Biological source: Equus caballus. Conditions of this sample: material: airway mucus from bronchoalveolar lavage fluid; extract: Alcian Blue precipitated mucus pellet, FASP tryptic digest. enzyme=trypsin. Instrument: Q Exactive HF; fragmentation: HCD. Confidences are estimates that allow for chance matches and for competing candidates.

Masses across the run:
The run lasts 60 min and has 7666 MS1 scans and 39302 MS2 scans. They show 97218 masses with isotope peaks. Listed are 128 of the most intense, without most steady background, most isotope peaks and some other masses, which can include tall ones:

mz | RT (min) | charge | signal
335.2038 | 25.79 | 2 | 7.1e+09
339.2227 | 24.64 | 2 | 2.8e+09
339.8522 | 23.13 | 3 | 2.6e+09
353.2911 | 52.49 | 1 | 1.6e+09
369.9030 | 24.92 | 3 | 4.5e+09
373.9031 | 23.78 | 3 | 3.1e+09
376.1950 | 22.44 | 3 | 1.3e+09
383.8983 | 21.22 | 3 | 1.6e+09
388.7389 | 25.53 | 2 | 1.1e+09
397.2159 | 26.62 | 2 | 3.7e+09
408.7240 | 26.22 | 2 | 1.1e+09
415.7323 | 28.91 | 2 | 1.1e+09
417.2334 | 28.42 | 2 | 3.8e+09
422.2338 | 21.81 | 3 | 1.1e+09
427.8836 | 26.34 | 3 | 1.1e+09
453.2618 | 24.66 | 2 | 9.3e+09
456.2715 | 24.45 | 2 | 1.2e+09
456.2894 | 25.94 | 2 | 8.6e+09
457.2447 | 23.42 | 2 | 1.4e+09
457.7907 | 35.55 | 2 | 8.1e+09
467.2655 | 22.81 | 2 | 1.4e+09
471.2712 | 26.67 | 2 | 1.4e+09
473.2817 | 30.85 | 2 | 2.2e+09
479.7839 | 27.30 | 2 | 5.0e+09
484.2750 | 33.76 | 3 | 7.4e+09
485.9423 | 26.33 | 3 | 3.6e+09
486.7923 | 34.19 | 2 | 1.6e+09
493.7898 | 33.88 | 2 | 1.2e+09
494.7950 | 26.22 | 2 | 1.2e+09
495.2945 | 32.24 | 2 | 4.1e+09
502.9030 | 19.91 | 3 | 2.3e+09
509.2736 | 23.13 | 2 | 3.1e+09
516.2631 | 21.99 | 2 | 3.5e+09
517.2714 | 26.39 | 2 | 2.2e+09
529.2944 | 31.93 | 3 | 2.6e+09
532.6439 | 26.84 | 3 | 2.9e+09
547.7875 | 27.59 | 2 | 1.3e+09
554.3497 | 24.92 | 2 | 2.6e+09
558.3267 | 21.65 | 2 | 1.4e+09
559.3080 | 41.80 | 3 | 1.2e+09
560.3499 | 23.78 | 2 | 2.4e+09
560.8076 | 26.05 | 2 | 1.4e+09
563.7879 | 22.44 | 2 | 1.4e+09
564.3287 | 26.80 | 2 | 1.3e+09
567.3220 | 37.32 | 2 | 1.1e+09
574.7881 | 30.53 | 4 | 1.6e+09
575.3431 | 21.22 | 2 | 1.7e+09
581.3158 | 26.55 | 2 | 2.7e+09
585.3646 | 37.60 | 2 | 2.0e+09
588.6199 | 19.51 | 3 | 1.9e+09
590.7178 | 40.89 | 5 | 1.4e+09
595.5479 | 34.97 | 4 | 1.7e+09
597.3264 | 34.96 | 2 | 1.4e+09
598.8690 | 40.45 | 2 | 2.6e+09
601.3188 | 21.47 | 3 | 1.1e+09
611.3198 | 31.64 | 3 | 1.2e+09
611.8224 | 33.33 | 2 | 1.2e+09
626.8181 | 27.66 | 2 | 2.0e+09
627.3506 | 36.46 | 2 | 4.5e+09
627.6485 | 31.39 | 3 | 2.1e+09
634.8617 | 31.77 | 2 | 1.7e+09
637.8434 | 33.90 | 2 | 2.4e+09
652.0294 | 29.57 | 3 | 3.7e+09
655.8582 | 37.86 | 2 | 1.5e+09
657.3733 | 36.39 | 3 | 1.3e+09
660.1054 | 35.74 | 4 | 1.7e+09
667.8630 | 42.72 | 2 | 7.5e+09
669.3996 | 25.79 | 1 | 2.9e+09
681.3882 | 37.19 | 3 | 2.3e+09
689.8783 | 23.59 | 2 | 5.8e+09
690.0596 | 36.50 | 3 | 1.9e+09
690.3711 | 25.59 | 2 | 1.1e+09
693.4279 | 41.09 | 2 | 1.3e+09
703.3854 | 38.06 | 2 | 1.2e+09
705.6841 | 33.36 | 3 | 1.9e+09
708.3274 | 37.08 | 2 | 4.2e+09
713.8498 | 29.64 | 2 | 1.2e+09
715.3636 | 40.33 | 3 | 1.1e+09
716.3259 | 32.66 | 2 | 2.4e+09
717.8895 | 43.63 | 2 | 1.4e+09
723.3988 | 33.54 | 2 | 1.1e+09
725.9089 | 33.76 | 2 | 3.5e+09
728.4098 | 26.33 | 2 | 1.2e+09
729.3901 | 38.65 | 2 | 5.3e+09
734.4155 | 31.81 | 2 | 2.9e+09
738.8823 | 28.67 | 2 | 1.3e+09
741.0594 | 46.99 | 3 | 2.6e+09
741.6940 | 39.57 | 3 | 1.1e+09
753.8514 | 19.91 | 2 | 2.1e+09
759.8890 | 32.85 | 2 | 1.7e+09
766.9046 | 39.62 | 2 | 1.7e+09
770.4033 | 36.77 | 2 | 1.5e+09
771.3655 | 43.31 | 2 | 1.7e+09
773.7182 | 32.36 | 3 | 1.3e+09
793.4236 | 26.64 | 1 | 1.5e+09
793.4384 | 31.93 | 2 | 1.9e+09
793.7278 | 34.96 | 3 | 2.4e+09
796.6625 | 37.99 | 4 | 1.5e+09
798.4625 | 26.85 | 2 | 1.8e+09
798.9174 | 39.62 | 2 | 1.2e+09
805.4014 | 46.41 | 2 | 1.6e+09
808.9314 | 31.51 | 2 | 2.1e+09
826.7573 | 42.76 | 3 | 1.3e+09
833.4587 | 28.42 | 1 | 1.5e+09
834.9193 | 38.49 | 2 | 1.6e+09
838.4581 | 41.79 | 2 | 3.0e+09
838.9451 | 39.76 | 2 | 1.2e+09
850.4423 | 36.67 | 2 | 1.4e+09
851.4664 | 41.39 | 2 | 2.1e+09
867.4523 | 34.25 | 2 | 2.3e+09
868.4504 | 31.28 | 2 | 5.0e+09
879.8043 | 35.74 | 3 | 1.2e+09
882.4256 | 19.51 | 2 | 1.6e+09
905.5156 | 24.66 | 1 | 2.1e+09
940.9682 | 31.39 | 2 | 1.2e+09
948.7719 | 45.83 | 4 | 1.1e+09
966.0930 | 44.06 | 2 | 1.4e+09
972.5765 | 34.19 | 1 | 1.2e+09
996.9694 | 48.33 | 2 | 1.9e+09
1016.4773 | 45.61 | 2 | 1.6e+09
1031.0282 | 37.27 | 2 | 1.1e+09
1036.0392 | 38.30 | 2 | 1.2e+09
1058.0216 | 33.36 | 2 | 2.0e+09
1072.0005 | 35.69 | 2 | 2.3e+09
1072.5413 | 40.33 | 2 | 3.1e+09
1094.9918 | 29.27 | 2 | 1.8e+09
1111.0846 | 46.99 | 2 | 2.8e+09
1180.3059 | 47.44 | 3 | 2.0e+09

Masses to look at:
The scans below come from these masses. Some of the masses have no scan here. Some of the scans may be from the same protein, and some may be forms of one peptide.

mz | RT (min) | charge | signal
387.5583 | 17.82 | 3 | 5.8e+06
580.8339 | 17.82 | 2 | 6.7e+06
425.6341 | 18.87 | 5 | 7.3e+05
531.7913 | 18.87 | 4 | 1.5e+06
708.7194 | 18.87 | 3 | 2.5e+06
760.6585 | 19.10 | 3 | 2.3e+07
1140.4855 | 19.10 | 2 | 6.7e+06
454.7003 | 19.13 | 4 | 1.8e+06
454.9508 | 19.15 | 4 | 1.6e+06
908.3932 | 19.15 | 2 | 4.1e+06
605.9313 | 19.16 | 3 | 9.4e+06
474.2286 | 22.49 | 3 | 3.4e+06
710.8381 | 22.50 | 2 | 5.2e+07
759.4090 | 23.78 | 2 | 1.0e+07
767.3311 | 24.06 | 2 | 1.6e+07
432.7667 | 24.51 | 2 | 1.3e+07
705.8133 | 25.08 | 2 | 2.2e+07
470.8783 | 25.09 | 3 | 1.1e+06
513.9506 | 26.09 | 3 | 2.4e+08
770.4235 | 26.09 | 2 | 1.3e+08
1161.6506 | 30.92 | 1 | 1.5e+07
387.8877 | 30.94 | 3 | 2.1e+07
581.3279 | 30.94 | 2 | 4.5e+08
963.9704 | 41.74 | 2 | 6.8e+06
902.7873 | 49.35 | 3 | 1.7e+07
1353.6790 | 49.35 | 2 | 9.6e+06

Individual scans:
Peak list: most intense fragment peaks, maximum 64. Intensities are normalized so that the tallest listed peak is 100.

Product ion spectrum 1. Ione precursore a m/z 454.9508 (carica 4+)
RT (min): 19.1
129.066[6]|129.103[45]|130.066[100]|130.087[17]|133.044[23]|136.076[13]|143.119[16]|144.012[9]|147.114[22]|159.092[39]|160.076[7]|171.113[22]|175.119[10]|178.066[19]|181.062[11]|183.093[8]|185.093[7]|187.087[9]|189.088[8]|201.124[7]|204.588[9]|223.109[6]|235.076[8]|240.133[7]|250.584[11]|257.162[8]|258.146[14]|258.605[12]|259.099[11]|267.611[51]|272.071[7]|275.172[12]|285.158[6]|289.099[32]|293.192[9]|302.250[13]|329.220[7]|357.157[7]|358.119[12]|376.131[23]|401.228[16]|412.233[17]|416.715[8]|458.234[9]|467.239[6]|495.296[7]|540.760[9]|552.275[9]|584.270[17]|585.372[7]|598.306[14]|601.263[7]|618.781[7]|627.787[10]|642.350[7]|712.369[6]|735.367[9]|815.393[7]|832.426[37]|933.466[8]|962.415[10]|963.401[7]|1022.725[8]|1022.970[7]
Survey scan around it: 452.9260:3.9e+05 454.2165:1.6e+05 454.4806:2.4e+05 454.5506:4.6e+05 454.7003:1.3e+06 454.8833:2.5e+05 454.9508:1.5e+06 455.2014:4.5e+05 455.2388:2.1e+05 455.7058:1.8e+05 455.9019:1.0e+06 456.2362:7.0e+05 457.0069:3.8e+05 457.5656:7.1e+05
ID: C[Carbamidomethyl]QSWSSM[Oxidation]TPHWHQK selected as M+1
Chance of being right: 0.99
Protein: Plasminogen (PLG, A0A9L0SQ87)
Matched peaks:
129.103 y(1)-H2O
159.092 imm W
832.426 y(6)
289.099 b(2)
376.131 b(3)
133.044 a(1)
147.114 y(1)
584.270 y(9)^2
130.087 y(1)-NH3
412.233 y(3)
258.146 y(2)-NH3
598.306 y(4)
275.172 y(2)
358.119 b(3)-H2O
627.787 y(10)^2
540.760 y(8)^2
552.275 y(9)-CH4SO^2
735.367 y(5)
458.234 y(7)-H2O^2
257.162 y(2)-H2O
416.715 y(6)^2
933.466 y(7)
815.393 y(6)-NH3
618.781 y(10)-H2O^2
272.071 b(2)-NH3
467.239 y(7)^2

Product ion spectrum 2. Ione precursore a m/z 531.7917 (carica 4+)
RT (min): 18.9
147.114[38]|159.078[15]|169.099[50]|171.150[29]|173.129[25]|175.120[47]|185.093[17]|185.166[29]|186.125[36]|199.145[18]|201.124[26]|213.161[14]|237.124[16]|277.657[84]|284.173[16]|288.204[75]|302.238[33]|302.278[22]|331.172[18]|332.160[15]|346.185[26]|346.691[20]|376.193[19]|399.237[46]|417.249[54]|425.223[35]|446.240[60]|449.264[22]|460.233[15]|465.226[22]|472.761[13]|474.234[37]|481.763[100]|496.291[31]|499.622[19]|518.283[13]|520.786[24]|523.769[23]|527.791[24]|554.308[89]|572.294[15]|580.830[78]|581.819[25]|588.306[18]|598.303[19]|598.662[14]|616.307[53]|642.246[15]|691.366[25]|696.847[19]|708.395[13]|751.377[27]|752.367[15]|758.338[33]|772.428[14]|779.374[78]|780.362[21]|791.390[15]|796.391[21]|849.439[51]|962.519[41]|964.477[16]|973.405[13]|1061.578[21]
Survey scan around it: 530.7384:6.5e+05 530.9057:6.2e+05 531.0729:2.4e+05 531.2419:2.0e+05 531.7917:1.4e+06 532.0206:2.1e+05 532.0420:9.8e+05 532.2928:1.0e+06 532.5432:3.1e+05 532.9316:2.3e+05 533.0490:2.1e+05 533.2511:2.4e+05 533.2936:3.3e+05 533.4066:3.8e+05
ID: SSRPSTYK[Carbamidomethyl]VVLGTHHELR
Chance of being right: 0.90
Protein: Plasminogen (PLG, A0A9L0SQ87)
Matched peaks:
481.763 y(8)^2
554.308 y(4)
277.657 y(4)^2
580.830 y(10)^2
779.374 b(7)
288.204 y(2)
417.249 y(3)
616.307 b(6)
849.439 y(7)
175.120 y(1)
399.237 y(3)-H2O
962.519 y(8)
474.234 b(8)-NH3^2
425.223 y(7)^2
185.166 internal VL-CO
171.150 internal VV-CO
751.377 a(7)
346.185 y(5)^2
691.366 y(5)
581.819 b(10)^2
523.769 b(9)-NH3^2
449.264 y(11)^3
1061.578 y(9)
598.303 b(6)-H2O
199.145 internal VV
331.172 b(3)
185.093 internal PS
964.477 b(8)
159.078 internal GT
598.662 y(15)^3
213.161 internal VL
472.761 y(8)-H2O^2
708.395 b(13)-H2O^2

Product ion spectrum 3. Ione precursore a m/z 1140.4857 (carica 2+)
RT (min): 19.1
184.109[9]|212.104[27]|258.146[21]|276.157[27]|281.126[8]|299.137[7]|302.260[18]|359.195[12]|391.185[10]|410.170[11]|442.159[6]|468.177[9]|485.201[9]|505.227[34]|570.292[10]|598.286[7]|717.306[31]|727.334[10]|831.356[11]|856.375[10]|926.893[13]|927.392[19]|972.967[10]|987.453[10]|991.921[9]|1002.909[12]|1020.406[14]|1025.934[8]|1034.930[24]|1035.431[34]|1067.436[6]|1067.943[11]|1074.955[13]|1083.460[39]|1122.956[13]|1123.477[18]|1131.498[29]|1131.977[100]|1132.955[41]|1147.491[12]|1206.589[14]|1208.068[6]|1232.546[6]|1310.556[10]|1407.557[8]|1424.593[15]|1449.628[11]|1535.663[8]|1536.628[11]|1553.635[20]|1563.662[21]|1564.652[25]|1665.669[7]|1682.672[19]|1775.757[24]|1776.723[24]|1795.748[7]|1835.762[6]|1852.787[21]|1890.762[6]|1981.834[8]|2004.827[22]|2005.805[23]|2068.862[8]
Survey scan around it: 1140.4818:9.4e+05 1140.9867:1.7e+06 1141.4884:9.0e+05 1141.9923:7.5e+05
ID: NPSEGLEENYC[Carbamidomethyl]RNPDNDEK
Chance of being right: 0.99
Protein: Plasminogen (PLG, A0A9L0SQ87)
Matched peaks:
1131.977 parent-NH3^2
1083.460 y(18)^2
1035.431 y(17)^2 isotope
505.227 y(4)
717.306 y(6)
212.104 b(2)
276.157 y(2)
1564.652 b(13) isotope
1034.930 y(17)^2
1775.757 b(15)
2004.827 b(17)
258.146 y(2)-H2O
1852.787 y(15)
1563.662 b(13)
1553.635 y(12)
1682.672 y(13)
927.392 y(15)^2 isotope
1424.593 y(11)
926.893 y(15)^2
1074.955 y(18)-NH3^2
1147.491 y(9)
1002.909 b(17)^2
1449.628 b(12)
831.356 y(7)
1067.943 b(18)^2 isotope
410.170 b(4)-H2O
1536.628 y(12)-NH3
1310.556 y(10)
391.185 y(3)
856.375 b(8)
727.334 b(7)
987.453 y(8)
570.292 a(6)
468.177 b(5)-NH3
184.109 a(2)
485.201 b(5)
1981.834 y(16)
1407.557 y(11)-NH3
281.126 b(3)-H2O
1025.934 y(17)-H2O^2
2068.862 y(17)
1535.663 a(13)
598.286 b(6)
1795.748 y(14)
1665.669 y(13)-NH3
299.137 b(3)
1835.762 y(15)-NH3
442.159 internal PDND
1067.436 b(18)^2

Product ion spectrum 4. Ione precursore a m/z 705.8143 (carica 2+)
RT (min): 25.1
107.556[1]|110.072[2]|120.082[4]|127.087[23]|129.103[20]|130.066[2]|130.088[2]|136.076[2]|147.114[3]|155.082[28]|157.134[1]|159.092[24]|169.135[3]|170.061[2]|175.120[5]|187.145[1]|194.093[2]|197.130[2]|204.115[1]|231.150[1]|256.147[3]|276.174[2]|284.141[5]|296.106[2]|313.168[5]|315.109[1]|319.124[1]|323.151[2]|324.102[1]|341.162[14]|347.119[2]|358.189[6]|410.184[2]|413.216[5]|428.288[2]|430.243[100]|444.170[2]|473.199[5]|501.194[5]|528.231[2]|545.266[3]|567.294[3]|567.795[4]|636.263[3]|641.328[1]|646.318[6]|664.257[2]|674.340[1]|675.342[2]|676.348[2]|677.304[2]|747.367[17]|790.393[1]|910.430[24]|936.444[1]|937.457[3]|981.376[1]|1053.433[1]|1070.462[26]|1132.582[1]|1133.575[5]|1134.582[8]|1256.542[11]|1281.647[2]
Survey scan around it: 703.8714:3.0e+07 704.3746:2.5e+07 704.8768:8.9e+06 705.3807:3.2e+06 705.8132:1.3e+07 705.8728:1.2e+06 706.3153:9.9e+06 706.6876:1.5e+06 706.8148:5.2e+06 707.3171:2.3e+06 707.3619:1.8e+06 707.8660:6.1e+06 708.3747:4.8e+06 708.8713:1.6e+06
ID: GPWC[Carbamidomethyl]YTTDPGTR
Chance of being right: 0.99
Protein: Plasminogen (PLG, A0A9L0SQ87)
Matched peaks:
430.243 y(4)
155.082 b(2)
1070.462 y(9)
910.430 y(8)
159.092 imm W
127.087 a(2)
747.367 y(7)
341.162 b(3)
1256.542 y(10)
646.318 y(6)
313.168 a(3)
501.194 b(4)
473.199 a(4)
284.141 internal PW
175.120 y(1)
413.216 y(4)-NH3
256.147 internal PW-CO
636.263 a(5)
545.266 y(5)
664.257 b(5)
136.076 imm Y
677.304 y(11)^2
444.170 internal PWC[Carbamidomethyl]
347.119 internal WC[Carbamidomethyl]
323.151 b(3)-H2O
296.106 internal C[Carbamidomethyl]Y-CO
981.376 b(8)
324.102 internal C[Carbamidomethyl]Y
1053.433 y(9)-NH3
319.124 internal WC[Carbamidomethyl]-CO

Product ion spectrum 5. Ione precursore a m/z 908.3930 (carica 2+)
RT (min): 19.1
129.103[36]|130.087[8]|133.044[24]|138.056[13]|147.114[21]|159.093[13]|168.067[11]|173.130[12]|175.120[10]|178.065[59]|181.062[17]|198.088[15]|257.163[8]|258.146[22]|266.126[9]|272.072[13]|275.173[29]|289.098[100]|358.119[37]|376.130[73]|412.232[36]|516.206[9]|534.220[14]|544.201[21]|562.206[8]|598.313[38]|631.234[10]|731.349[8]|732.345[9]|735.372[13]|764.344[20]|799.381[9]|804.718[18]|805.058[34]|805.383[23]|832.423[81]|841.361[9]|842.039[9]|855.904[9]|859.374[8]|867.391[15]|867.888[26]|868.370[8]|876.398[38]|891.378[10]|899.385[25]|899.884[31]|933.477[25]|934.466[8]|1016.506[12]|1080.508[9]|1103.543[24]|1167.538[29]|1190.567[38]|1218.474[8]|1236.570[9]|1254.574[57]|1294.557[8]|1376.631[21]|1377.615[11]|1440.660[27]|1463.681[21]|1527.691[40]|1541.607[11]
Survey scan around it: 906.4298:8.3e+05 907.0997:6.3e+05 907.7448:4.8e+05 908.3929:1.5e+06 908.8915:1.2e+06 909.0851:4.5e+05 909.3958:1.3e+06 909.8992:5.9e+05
ID: C[Carbamidomethyl]QSWSSM[Oxidation]TPHWHQK
Chance of being right: 0.99
Protein: Plasminogen (PLG, A0A9L0SQ87)
Matched peaks:
289.098 b(2)
832.423 y(6)
376.130 b(3)
1254.574 y(10)
1527.691 y(12)
598.313 y(4)
876.398 parent-CH4SO^2
358.119 b(3)-H2O
129.103 y(1)-H2O
412.232 y(3)
899.884 parent-NH3^2
275.173 y(2)
1167.538 y(9)
1440.660 y(11)
933.477 y(7)
899.385 parent-H2O^2
133.044 a(1)
1103.543 y(9)-CH4SO
258.146 y(2)-NH3
147.114 y(1)
544.201 b(4)-H2O
1463.681 y(12)-CH4SO
764.344 y(12)^2
735.372 y(5)
272.072 b(2)-NH3
159.093 imm W
1016.506 y(8)-CH4SO
1541.607 b(12)
631.234 b(5)-H2O
266.126 internal HQ
732.345 y(12)-CH4SO^2
1080.508 y(8)
1236.570 y(10)-H2O
257.163 y(2)-H2O
1218.474 b(10)
130.087 y(1)-NH3
562.206 b(4)

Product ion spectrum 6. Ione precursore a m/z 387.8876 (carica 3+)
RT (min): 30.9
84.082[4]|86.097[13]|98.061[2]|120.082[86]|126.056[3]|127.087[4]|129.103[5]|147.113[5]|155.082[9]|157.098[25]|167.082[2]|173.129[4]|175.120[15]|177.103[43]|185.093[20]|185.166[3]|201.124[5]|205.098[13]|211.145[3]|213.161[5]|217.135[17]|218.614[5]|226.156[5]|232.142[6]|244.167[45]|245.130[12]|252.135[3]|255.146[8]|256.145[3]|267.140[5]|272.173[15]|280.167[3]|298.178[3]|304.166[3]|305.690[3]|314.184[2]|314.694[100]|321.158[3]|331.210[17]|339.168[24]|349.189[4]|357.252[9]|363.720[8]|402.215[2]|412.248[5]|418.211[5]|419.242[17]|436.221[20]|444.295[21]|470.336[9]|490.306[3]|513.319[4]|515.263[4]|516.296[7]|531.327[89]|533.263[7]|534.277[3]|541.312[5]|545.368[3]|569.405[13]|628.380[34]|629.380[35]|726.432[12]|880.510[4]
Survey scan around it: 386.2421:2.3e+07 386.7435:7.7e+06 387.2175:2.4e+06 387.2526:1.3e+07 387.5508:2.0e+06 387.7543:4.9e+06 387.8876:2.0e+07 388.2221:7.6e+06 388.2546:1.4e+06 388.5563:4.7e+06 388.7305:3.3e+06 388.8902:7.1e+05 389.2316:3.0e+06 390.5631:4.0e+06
ID: SPPGPPPLFPR
Chance of being right: 0.99
Protein: Fetuin B (FETUB, F6RRV1)
Matched peaks:
120.082 imm F
629.380 y(5)
157.098 a(2)
339.168 b(4)
436.221 b(5)
185.093 b(2)
419.242 y(3)
272.173 y(2)
175.120 y(1)
86.097 imm L/I
726.432 y(6)
255.146 y(2)-NH3
363.720 y(6)^2
412.248 y(7)^2
418.211 b(5)-H2O
349.189 internal PPGP
880.510 y(8)
515.263 b(6)-H2O
252.135 internal PPG
321.158 b(4)-H2O
167.082 b(2)-H2O
402.215 y(3)-NH3

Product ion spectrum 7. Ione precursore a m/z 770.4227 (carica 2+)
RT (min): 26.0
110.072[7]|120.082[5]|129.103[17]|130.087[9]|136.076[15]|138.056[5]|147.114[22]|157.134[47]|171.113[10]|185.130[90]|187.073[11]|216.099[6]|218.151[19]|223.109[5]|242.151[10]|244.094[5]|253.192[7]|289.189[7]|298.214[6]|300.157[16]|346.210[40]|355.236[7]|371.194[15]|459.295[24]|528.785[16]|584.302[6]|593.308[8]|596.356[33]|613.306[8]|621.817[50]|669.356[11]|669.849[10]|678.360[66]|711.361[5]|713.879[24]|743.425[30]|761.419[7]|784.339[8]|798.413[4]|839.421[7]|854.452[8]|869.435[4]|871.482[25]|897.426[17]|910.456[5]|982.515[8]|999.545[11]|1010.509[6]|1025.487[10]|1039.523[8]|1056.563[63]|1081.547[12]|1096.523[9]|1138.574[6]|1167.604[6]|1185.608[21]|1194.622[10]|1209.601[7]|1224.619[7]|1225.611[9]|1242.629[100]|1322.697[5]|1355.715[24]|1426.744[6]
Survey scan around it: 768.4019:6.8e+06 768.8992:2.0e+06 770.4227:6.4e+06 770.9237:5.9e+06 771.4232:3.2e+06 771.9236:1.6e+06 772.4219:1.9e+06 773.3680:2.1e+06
ID: IAIGEGQQFHLGAAK
Chance of being right: 0.99
Protein: Fibrinogen gamma chain (FGG, F6W2Y1)
Matched peaks:
1242.629 y(12)
185.130 b(2)
678.360 y(13)^2
1056.563 y(10)
621.817 y(12)^2
157.134 a(2)
346.210 y(4)
596.356 y(6)
743.425 y(7)
871.482 y(8)
459.295 y(5)
1355.715 y(13)
713.879 y(14)^2
147.114 y(1)
1185.608 y(11)
218.151 y(2)
129.103 y(1)-H2O
300.157 internal IGE
528.785 y(10)^2
371.194 internal AIGE
1081.547 b(10)
187.073 internal GE
999.545 y(9)
669.356 b(7)
669.849 y(13)-NH3^2
1194.622 b(11)
242.151 internal AIG
171.113 internal IG
130.087 y(1)-NH3
1225.611 y(12)-NH3
613.306 y(12)-NH3^2
982.515 y(9)-NH3
854.452 y(8)-NH3
593.308 y(11)^2
289.189 y(3)
110.072 imm H
1224.619 y(12)-H2O
761.419 parent-H2O^2
355.236 b(4)
584.302 y(11)-H2O^2
298.214 b(3)
1426.744 y(14)
1167.604 y(11)-H2O
120.082 imm F
244.094 internal GEG
1322.697 b(13)

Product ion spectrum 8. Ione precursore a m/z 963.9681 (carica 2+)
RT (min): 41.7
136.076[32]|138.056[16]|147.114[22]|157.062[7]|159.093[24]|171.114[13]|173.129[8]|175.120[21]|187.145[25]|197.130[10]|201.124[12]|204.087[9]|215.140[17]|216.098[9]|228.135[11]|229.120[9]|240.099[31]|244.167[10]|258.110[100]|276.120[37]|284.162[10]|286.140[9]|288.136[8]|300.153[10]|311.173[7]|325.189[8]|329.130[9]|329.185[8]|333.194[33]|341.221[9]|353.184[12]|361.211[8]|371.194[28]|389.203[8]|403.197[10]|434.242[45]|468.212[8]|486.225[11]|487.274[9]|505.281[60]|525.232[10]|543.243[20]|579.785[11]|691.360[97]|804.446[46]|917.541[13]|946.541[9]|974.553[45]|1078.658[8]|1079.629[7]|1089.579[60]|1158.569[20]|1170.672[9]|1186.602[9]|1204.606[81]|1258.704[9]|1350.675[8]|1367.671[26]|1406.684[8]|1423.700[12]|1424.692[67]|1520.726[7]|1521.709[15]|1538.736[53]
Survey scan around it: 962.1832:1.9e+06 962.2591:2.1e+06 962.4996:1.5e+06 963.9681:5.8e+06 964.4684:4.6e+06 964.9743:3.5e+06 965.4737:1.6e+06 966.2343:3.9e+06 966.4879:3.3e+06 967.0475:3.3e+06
ID: SSTLNGYDN[Deamidated]GIIWATWK
Chance of being right: 0.99
Protein: Fibrinogen gamma chain (FGG, F6W2Y1)
Matched peaks:
258.110 b(3)-H2O
691.360 y(5)
1204.606 y(10)
1424.692 y(12)
505.281 y(4)
1089.579 y(9)
1538.736 y(13)
804.446 y(6)
434.242 y(3)
974.553 y(8)
276.120 b(3)
333.194 y(2)
136.076 imm Y
371.194 b(4)-H2O
1367.671 y(11)
187.145 internal TL-CO
159.093 imm W
147.114 y(1)
543.243 b(6)-NH3
215.140 internal TL
1521.709 y(13)-NH3
171.114 internal GI
486.225 b(5)-NH3
228.135 internal LN
197.130 internal TL-H2O
286.140 internal N[Deamidated]GI
1186.602 y(10)-H2O
487.274 y(4)-H2O
361.211 a(4)
389.203 b(4)
1406.684 y(12)-H2O
329.185 internal TLN
288.136 internal TW
157.062 b(2)-H2O
1520.726 y(13)-H2O
311.173 internal TLN-H2O

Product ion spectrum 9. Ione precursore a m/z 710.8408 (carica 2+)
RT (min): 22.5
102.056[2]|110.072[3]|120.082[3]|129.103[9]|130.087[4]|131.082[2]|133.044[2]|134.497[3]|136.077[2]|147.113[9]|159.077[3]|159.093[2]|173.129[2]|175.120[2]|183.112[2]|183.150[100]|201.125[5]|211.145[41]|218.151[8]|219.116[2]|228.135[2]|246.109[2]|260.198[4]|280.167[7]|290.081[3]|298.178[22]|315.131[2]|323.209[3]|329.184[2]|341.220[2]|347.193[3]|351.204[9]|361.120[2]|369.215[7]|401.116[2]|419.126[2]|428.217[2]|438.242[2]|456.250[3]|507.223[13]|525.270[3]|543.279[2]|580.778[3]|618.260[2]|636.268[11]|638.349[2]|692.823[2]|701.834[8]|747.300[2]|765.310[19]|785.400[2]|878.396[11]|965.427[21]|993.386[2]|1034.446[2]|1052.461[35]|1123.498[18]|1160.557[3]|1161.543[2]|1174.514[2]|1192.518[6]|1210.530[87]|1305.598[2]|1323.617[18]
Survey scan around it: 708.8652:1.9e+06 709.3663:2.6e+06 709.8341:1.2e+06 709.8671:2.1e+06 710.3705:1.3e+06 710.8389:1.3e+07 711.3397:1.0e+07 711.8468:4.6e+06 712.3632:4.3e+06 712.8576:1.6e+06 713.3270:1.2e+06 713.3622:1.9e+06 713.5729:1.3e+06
ID: PLSASSIEEC[Carbamidomethyl]EAK
Chance of being right: 0.99
Protein: Plasminogen (PLG, A0A9L0SQ87)
Matched peaks:
183.150 a(2)
1210.530 y(11)
211.145 b(2)
1052.461 y(9)
298.178 b(3)
965.427 y(8)
765.310 y(6)
1123.498 y(10)
1323.617 y(12)
507.223 y(4)
636.268 y(5)
878.396 y(7)
129.103 y(1)-H2O
351.204 b(4)-H2O
147.113 y(1)
701.834 parent-H2O^2
218.151 y(2)
280.167 b(3)-H2O
369.215 b(4)
1192.518 y(11)-H2O
201.125 y(2)-NH3
130.087 y(1)-NH3
456.250 b(5)
347.193 y(3)
159.077 internal SA
525.270 b(6)-H2O
290.081 internal EC[Carbamidomethyl]
638.349 b(7)-H2O
1034.446 y(9)-H2O
361.120 internal C[Carbamidomethyl]EA
401.116 internal EEC[Carbamidomethyl]-H2O
419.126 internal EEC[Carbamidomethyl]
131.082 internal SA-CO
747.300 y(6)-H2O
329.184 y(3)-H2O
102.056 imm E
341.220 a(4)
133.044 imm C(cam)
618.260 y(5)-H2O
246.109 internal SAS
543.279 b(6)
1305.598 y(12)-H2O
785.400 b(8)

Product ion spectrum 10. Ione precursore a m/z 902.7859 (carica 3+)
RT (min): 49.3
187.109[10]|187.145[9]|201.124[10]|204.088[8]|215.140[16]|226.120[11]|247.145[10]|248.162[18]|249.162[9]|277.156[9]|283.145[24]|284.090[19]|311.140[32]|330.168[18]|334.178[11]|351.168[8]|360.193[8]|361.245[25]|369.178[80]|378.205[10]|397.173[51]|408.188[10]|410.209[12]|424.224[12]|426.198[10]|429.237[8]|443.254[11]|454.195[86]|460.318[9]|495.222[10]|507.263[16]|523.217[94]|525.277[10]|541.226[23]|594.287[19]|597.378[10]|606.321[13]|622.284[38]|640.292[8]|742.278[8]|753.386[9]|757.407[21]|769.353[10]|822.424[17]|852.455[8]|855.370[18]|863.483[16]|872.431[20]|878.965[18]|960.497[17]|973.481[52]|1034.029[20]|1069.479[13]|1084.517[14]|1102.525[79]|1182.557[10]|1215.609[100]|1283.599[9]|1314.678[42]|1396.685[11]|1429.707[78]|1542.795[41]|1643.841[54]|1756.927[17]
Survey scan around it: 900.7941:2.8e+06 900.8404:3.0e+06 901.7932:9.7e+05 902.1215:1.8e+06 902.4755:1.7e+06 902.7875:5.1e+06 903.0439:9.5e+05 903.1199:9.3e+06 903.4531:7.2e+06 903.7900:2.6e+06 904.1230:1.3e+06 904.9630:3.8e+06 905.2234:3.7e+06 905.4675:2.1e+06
ID: [Gln->pyro-Glu]-QGDLGSVFYLTLDVLETDC[Carbamidomethyl]HVLTK
Chance of being right: 0.99
Protein: Fetuin B (FETUB, F6RRV1)
Matched peaks:
1215.609 y(10)
523.217 b(6)-H2O
454.195 b(5)
369.178 a(4)
1102.525 y(9)
1429.707 y(12)
1643.841 y(14)
973.481 y(8)
397.173 b(4)
1314.678 y(11)
1542.795 y(13)
622.284 b(7)-H2O
311.140 internal FY
361.245 y(3)
283.145 internal FY-CO
541.226 b(6)
757.407 y(6)
872.431 y(7)
1034.029 y(17)^2
284.090 b(3)
248.162 y(2)
878.965 y(15)^2
330.168 internal TLD
960.497 y(16)^2
822.424 y(14)^2
1756.927 y(15)
215.140 internal LT
1084.517 y(9)-H2O
410.209 internal VFY
424.224 internal FYL
334.178 internal SVF
443.254 internal LTLD
247.145 internal VF
525.277 internal FYLT
426.198 a(5)
378.205 internal YLT
187.109 internal SV
769.353 b(8)-H2O
597.378 y(5)
249.162 internal YL-CO
460.318 y(4)
277.156 internal YL
187.145 internal LT-CO
429.237 internal TLDV
640.292 b(7)
360.193 internal YLT-H2O

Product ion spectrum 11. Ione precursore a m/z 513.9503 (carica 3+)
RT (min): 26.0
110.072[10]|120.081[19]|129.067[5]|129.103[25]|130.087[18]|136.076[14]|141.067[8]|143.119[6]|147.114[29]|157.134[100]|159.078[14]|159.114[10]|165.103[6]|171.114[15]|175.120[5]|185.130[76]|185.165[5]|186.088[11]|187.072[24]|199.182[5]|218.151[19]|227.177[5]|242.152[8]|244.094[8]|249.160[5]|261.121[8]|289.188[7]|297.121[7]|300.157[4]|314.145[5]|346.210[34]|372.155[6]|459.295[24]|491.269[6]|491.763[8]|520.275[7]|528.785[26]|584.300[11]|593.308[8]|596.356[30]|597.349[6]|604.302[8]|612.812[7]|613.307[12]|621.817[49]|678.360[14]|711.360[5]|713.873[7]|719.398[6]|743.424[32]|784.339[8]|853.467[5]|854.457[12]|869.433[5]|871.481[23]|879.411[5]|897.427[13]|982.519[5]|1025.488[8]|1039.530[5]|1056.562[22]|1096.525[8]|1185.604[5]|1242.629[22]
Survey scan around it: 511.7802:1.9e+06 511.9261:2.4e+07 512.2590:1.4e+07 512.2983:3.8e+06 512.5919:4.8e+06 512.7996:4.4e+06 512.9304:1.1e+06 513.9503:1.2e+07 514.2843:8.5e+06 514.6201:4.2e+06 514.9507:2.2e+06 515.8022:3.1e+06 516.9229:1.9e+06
Same neutral mass as scan 7, at another charge and at about the same time. The peaks in common include scan 7's y(10), y(10)^2, y(11), y(11)^2, y(12), y(12)^2, y(13)^2 and y(14)^2.
ID: IAIGEGQQFHLGAAK
Chance of being right: 0.99
Protein: Fibrinogen gamma chain (FGG, F6W2Y1)
Matched peaks:
157.134 a(2)
185.130 b(2)
621.817 y(12)^2
346.210 y(4)
743.424 y(7)
596.356 y(6)
147.114 y(1)
528.785 y(10)^2
129.103 y(1)-H2O
459.295 y(5)
187.072 internal GE
871.481 y(8)
1056.562 y(10)
1242.629 y(12)
218.151 y(2)
120.081 imm F
130.087 y(1)-NH3
171.114 internal IG
678.360 y(13)^2
159.078 internal GE-CO
854.457 y(8)-NH3
613.307 y(12)-NH3^2
186.088 internal GQ
584.300 y(11)-H2O^2
110.072 imm H
242.152 internal AIG
593.308 y(11)^2
491.763 y(9)-NH3^2
244.094 internal GEG
520.275 y(10)-NH3^2
612.812 y(12)-H2O^2
713.873 y(14)^2
289.188 y(3)
143.119 internal IG-CO
372.155 internal GEGQ
1039.530 y(10)-NH3
314.145 internal GQQ
982.519 y(9)-NH3
1185.604 y(11)
129.067 internal GA
300.157 internal IGE

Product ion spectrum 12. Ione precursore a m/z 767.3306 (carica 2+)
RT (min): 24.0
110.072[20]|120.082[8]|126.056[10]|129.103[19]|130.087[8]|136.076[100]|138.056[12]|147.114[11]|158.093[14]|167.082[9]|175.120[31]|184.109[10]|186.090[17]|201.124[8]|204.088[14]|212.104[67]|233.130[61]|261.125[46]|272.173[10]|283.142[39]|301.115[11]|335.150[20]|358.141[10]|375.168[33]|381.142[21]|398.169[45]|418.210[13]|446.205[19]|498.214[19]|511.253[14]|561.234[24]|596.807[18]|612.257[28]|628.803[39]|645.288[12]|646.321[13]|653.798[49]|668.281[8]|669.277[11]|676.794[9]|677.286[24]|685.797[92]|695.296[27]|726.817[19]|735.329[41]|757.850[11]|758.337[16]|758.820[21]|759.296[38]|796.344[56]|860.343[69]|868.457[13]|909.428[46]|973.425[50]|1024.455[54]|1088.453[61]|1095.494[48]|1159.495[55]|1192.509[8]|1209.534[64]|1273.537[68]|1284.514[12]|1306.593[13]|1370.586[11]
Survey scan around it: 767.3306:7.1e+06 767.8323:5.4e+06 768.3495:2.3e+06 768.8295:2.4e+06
ID: YPNADLTM[Oxidation]NYC[Carbamidomethyl]R
Chance of being right: 0.99
Protein: Plasminogen (PLG, A0A9L0SQ87)
Matched peaks:
136.076 imm Y
685.797 y(11)^2
860.343 y(6)
1273.537 y(10)
212.104 internal PN
1209.534 y(10)-CH4SO
233.130 a(2)
1088.453 y(8)
796.344 y(6)-CH4SO
1159.495 y(9)
1024.455 y(8)-CH4SO
973.425 y(7)
653.798 y(11)-CH4SO^2
1095.494 y(9)-CH4SO
909.428 y(7)-CH4SO
261.125 b(2)
398.169 internal PNAD
735.329 parent-CH4SO^2
283.142 internal PNA
759.296 y(5)
375.168 b(3)
175.120 y(1)
612.257 y(4)
695.296 y(5)-CH4SO
677.286 y(11)-NH3^2
561.234 b(5)
758.820 parent-NH3^2
335.150 y(2)
498.214 y(3)
446.205 b(4)
186.090 internal NA
158.093 y(1)-NH3
511.253 internal PNADL
1306.593 y(11)-CH4SO
418.210 a(4)
1370.586 y(11)
301.115 internal NAD
358.141 b(3)-NH3
184.109 internal PN-CO
676.794 y(11)-H2O^2

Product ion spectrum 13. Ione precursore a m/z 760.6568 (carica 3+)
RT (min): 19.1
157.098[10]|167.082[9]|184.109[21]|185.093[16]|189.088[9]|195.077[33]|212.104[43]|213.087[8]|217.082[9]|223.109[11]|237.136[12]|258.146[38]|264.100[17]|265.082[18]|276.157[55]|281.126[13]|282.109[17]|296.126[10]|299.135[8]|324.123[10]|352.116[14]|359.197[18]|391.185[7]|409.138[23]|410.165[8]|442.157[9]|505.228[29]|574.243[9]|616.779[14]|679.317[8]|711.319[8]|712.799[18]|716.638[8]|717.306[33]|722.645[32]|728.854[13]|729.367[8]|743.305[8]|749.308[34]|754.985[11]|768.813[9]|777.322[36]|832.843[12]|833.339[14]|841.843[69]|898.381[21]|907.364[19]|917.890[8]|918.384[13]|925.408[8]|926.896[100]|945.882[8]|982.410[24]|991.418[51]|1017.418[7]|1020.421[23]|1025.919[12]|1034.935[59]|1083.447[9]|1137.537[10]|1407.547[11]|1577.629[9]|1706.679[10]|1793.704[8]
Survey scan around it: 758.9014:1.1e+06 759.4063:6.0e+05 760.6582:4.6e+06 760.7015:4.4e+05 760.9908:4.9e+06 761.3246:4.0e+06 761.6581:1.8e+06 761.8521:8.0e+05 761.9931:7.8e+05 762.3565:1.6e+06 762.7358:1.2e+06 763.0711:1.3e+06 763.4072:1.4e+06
Same neutral mass as scan 3, at another charge and at about the same time. Recurring here: scan 3's b(2), b(3), y(2), y(3), y(4), y(6), y(15)^2 and y(17)^2.
ID: NPSEGLEENYC[Carbamidomethyl]RNPDNDEK
Chance of being right: 0.99
Protein: Plasminogen (PLG, A0A9L0SQ87)
Matched peaks:
926.896 y(15)^2
841.843 y(13)^2
1034.935 y(17)^2
276.157 y(2)
991.418 y(16)^2
212.104 b(2)
258.146 y(2)-H2O
777.322 y(12)^2
717.306 y(6)
195.077 b(2)-NH3
722.645 y(18)^3
505.228 y(4)
982.410 y(16)-H2O^2
898.381 y(14)^2
184.109 a(2)
712.799 y(11)^2
282.109 b(3)-NH3
185.093 internal PS
833.339 y(13)-H2O^2 isotope
918.384 y(15)-NH3^2
281.126 b(3)-H2O
1025.919 y(17)-H2O^2
832.843 y(13)-H2O^2
754.985 parent-NH3^3
157.098 internal PS-CO
189.088 internal SE-CO
574.243 y(9)^2
167.082 internal PS-H2O
217.082 internal SE
768.813 y(12)-NH3^2
442.157 internal PDND
213.087 internal PD
917.890 y(15)-H2O^2
410.165 b(4)-H2O
299.135 b(3)
391.185 y(3)

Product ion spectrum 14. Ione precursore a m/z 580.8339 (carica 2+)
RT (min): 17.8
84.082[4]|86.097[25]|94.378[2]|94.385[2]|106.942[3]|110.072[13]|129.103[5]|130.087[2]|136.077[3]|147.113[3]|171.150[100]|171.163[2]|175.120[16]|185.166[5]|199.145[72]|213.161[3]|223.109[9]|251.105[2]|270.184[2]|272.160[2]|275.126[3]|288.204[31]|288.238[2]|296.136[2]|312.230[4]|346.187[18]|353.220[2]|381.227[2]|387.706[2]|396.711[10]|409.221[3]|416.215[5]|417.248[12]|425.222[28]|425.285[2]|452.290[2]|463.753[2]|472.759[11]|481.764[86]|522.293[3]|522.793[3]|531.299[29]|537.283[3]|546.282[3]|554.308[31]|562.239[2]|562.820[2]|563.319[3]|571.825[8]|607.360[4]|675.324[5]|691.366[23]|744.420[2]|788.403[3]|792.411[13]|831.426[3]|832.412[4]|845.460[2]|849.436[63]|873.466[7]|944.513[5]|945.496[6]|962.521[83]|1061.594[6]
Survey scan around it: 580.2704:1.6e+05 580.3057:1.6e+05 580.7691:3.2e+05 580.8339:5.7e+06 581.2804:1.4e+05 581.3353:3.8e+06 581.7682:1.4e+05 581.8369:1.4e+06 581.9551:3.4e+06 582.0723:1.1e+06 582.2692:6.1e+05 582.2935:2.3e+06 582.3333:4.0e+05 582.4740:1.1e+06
Compared with scan 2, this peptide measures about 963.48 Da lighter. The peaks in common include that scan's y(4), y(5), y(5)^2, y(7), y(7)^2, y(8), y(8)^2 and y(9).
ID: VVLGTHHELR
Chance of being right: 0.99
Protein: Plasminogen (PLG, A0A9L0SQ87)
Matched peaks:
171.150 a(2)
481.764 y(8)^2
962.521 y(8)
199.145 b(2)
849.436 y(7)
288.204 y(2)
554.308 y(4)
531.299 y(9)^2
425.222 y(7)^2
86.097 imm L/I
691.366 y(5)
346.187 y(5)^2
175.120 y(1)
792.411 y(6)
110.072 imm H
417.248 y(3)
472.759 y(8)-H2O^2
396.711 y(6)^2
571.825 parent-H2O^2
873.466 b(8)
945.496 y(8)-NH3
1061.594 y(9)
185.166 internal VL-CO
944.513 y(8)-H2O
416.215 y(7)-H2O^2
607.360 b(6)
832.412 y(7)-NH3
312.230 b(3)
522.793 y(9)-H2O^2 isotope
522.293 y(9)-H2O^2
537.283 y(4)-NH3
409.221 internal LGTH
275.126 internal HH
831.426 y(7)-H2O
213.161 internal VL
270.184 internal VLG
387.706 y(6)-H2O^2
744.420 b(7)
296.136 internal GTH
452.290 b(5)-H2O
272.160 internal LGT

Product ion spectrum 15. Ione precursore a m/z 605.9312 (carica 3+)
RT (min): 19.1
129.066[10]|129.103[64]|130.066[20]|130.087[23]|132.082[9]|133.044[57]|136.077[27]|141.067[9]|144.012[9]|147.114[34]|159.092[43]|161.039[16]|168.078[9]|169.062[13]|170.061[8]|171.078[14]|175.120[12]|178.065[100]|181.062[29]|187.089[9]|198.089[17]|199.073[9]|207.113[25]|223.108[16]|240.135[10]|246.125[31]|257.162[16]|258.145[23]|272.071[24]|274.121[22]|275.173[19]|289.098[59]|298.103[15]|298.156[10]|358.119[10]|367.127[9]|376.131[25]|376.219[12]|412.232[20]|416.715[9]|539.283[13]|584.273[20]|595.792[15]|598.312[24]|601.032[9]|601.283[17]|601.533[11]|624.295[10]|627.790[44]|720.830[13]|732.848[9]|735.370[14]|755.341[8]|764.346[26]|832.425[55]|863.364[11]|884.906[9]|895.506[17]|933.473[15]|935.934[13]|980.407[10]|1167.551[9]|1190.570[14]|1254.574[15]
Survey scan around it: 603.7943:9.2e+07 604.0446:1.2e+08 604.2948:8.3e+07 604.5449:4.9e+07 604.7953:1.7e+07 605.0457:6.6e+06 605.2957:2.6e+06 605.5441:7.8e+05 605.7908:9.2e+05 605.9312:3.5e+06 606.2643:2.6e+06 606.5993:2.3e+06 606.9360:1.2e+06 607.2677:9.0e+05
Same neutral mass as scan 5, in a different charge state and at about the same time. Recurring here: scan 5's y(3), y(4), y(5), y(6), y(7), y(9), y(10) and y(12)^2.
ID: C[Carbamidomethyl]QSWSSM[Oxidation]TPHWHQK
Chance of being right: 0.99
Protein: Plasminogen (PLG, A0A9L0SQ87)
Matched peaks:
129.103 y(1)-H2O
289.098 b(2)
133.044 a(1)
832.425 y(6)
627.790 y(10)^2
159.092 imm W
147.114 y(1)
246.125 internal SW-CO
764.346 y(12)^2
376.131 b(3)
598.312 y(4)
272.071 b(2)-NH3
130.087 y(1)-NH3
258.145 y(2)-NH3
274.121 internal SW
412.232 y(3)
584.273 y(9)^2
275.173 y(2)
257.162 y(2)-H2O
933.473 y(7)
1254.574 y(10)
595.792 y(10)-CH4SO^2
735.370 y(5)
1190.570 y(10)-CH4SO
720.830 y(11)^2
358.119 b(3)-H2O
1167.551 y(9)
416.715 y(6)^2
755.341 y(12)-H2O^2

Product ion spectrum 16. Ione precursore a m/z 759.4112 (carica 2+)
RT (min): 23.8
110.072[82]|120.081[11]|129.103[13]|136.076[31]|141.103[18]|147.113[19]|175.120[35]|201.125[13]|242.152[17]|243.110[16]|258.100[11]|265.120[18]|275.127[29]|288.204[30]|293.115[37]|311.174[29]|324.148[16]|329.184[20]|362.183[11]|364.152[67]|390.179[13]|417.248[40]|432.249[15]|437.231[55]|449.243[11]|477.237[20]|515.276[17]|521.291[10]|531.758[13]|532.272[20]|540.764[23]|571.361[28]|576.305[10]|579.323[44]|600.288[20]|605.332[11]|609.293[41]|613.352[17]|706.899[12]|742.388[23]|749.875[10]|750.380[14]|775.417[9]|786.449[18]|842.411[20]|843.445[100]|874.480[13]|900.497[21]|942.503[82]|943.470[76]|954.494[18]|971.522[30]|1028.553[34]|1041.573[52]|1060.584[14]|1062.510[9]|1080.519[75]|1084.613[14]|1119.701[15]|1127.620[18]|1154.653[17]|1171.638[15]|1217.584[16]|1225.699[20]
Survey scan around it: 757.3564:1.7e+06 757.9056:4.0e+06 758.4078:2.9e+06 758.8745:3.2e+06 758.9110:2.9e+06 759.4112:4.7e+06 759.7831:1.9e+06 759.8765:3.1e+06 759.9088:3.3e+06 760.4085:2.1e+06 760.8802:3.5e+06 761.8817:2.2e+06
ID: YEALVVTHESTIR
Chance of being right: 0.90
Protein: Fibrinogen gamma chain (FGG, F6W2Y1)
Matched peaks:
110.072 imm H
942.503 y(8)
364.152 b(3)
1041.573 y(9)
293.115 b(2)
175.120 y(1)
136.076 imm Y
288.204 y(2)
742.388 y(6)
1225.699 y(11)
477.237 b(4)
265.120 a(2)
613.352 y(11)^2
1154.653 y(10)
449.243 a(4)
605.332 y(5)
576.305 b(5)
521.291 y(9)^2

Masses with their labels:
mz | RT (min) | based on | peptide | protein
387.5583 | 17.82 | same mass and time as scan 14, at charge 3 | VVLGTHHELR | PLG
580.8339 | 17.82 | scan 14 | VVLGTHHELR | PLG
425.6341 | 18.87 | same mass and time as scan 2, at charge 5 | SSRPSTYK[Carbamidomethyl]VVLGTHHELR | PLG
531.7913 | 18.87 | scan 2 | SSRPSTYK[Carbamidomethyl]VVLGTHHELR | PLG
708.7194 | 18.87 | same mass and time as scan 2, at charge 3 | SSRPSTYK[Carbamidomethyl]VVLGTHHELR | PLG
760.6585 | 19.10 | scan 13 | NPSEGLEENYC[Carbamidomethyl]RNPDNDEK | PLG
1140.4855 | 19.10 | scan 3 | NPSEGLEENYC[Carbamidomethyl]RNPDNDEK | PLG
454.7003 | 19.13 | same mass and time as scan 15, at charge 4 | C[Carbamidomethyl]QSWSSM[Oxidation]TPHWHQK | PLG
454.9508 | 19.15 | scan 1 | C[Carbamidomethyl]QSWSSM[Oxidation]TPHWHQK selected as M+1 | PLG
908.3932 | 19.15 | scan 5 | C[Carbamidomethyl]QSWSSM[Oxidation]TPHWHQK | PLG
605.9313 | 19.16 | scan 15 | C[Carbamidomethyl]QSWSSM[Oxidation]TPHWHQK | PLG
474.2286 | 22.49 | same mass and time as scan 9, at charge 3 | PLSASSIEEC[Carbamidomethyl]EAK | PLG
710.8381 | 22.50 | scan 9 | PLSASSIEEC[Carbamidomethyl]EAK | PLG
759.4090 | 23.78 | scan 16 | YEALVVTHESTIR | FGG
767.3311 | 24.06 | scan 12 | YPNADLTM[Oxidation]NYC[Carbamidomethyl]R | PLG
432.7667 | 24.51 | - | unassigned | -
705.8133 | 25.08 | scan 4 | GPWC[Carbamidomethyl]YTTDPGTR | PLG
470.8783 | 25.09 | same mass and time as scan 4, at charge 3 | GPWC[Carbamidomethyl]YTTDPGTR | PLG
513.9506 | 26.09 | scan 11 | IAIGEGQQFHLGAAK | FGG
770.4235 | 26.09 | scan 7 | IAIGEGQQFHLGAAK | FGG
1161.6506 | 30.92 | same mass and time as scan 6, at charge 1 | SPPGPPPLFPR | FETUB
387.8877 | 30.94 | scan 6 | SPPGPPPLFPR | FETUB
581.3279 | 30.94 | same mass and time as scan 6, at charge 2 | SPPGPPPLFPR | FETUB
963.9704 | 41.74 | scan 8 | SSTLNGYDN[Deamidated]GIIWATWK | FGG
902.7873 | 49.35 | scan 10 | [Gln->pyro-Glu]-QGDLGSVFYLTLDVLETDC[Carbamidomethyl]HVLTK | FETUB
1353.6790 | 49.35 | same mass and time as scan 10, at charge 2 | [Gln->pyro-Glu]-QGDLGSVFYLTLDVLETDC[Carbamidomethyl]HVLTK | FETUB

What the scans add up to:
- Scans 1, 2, 3, 4, 5, 9, 12, 13, 14 and 15: 7 peptides of Plasminogen (PLG, A0A9L0SQ87). These scans cover residues 107-119, 209-239, 465-478, 483-494 and 695-712 of its 878 residues.
- Scans 6 and 10: 2 peptides of Fetuin B (FETUB, F6RRV1). These scans cover residues 29-39 and 80-103 of its 371 residues.
- Scans 7, 8, 11 and 16: 3 peptides of Fibrinogen gamma chain (FGG, F6W2Y1). These scans cover residues 122-134, 390-406 and 425-439 of its 444 residues.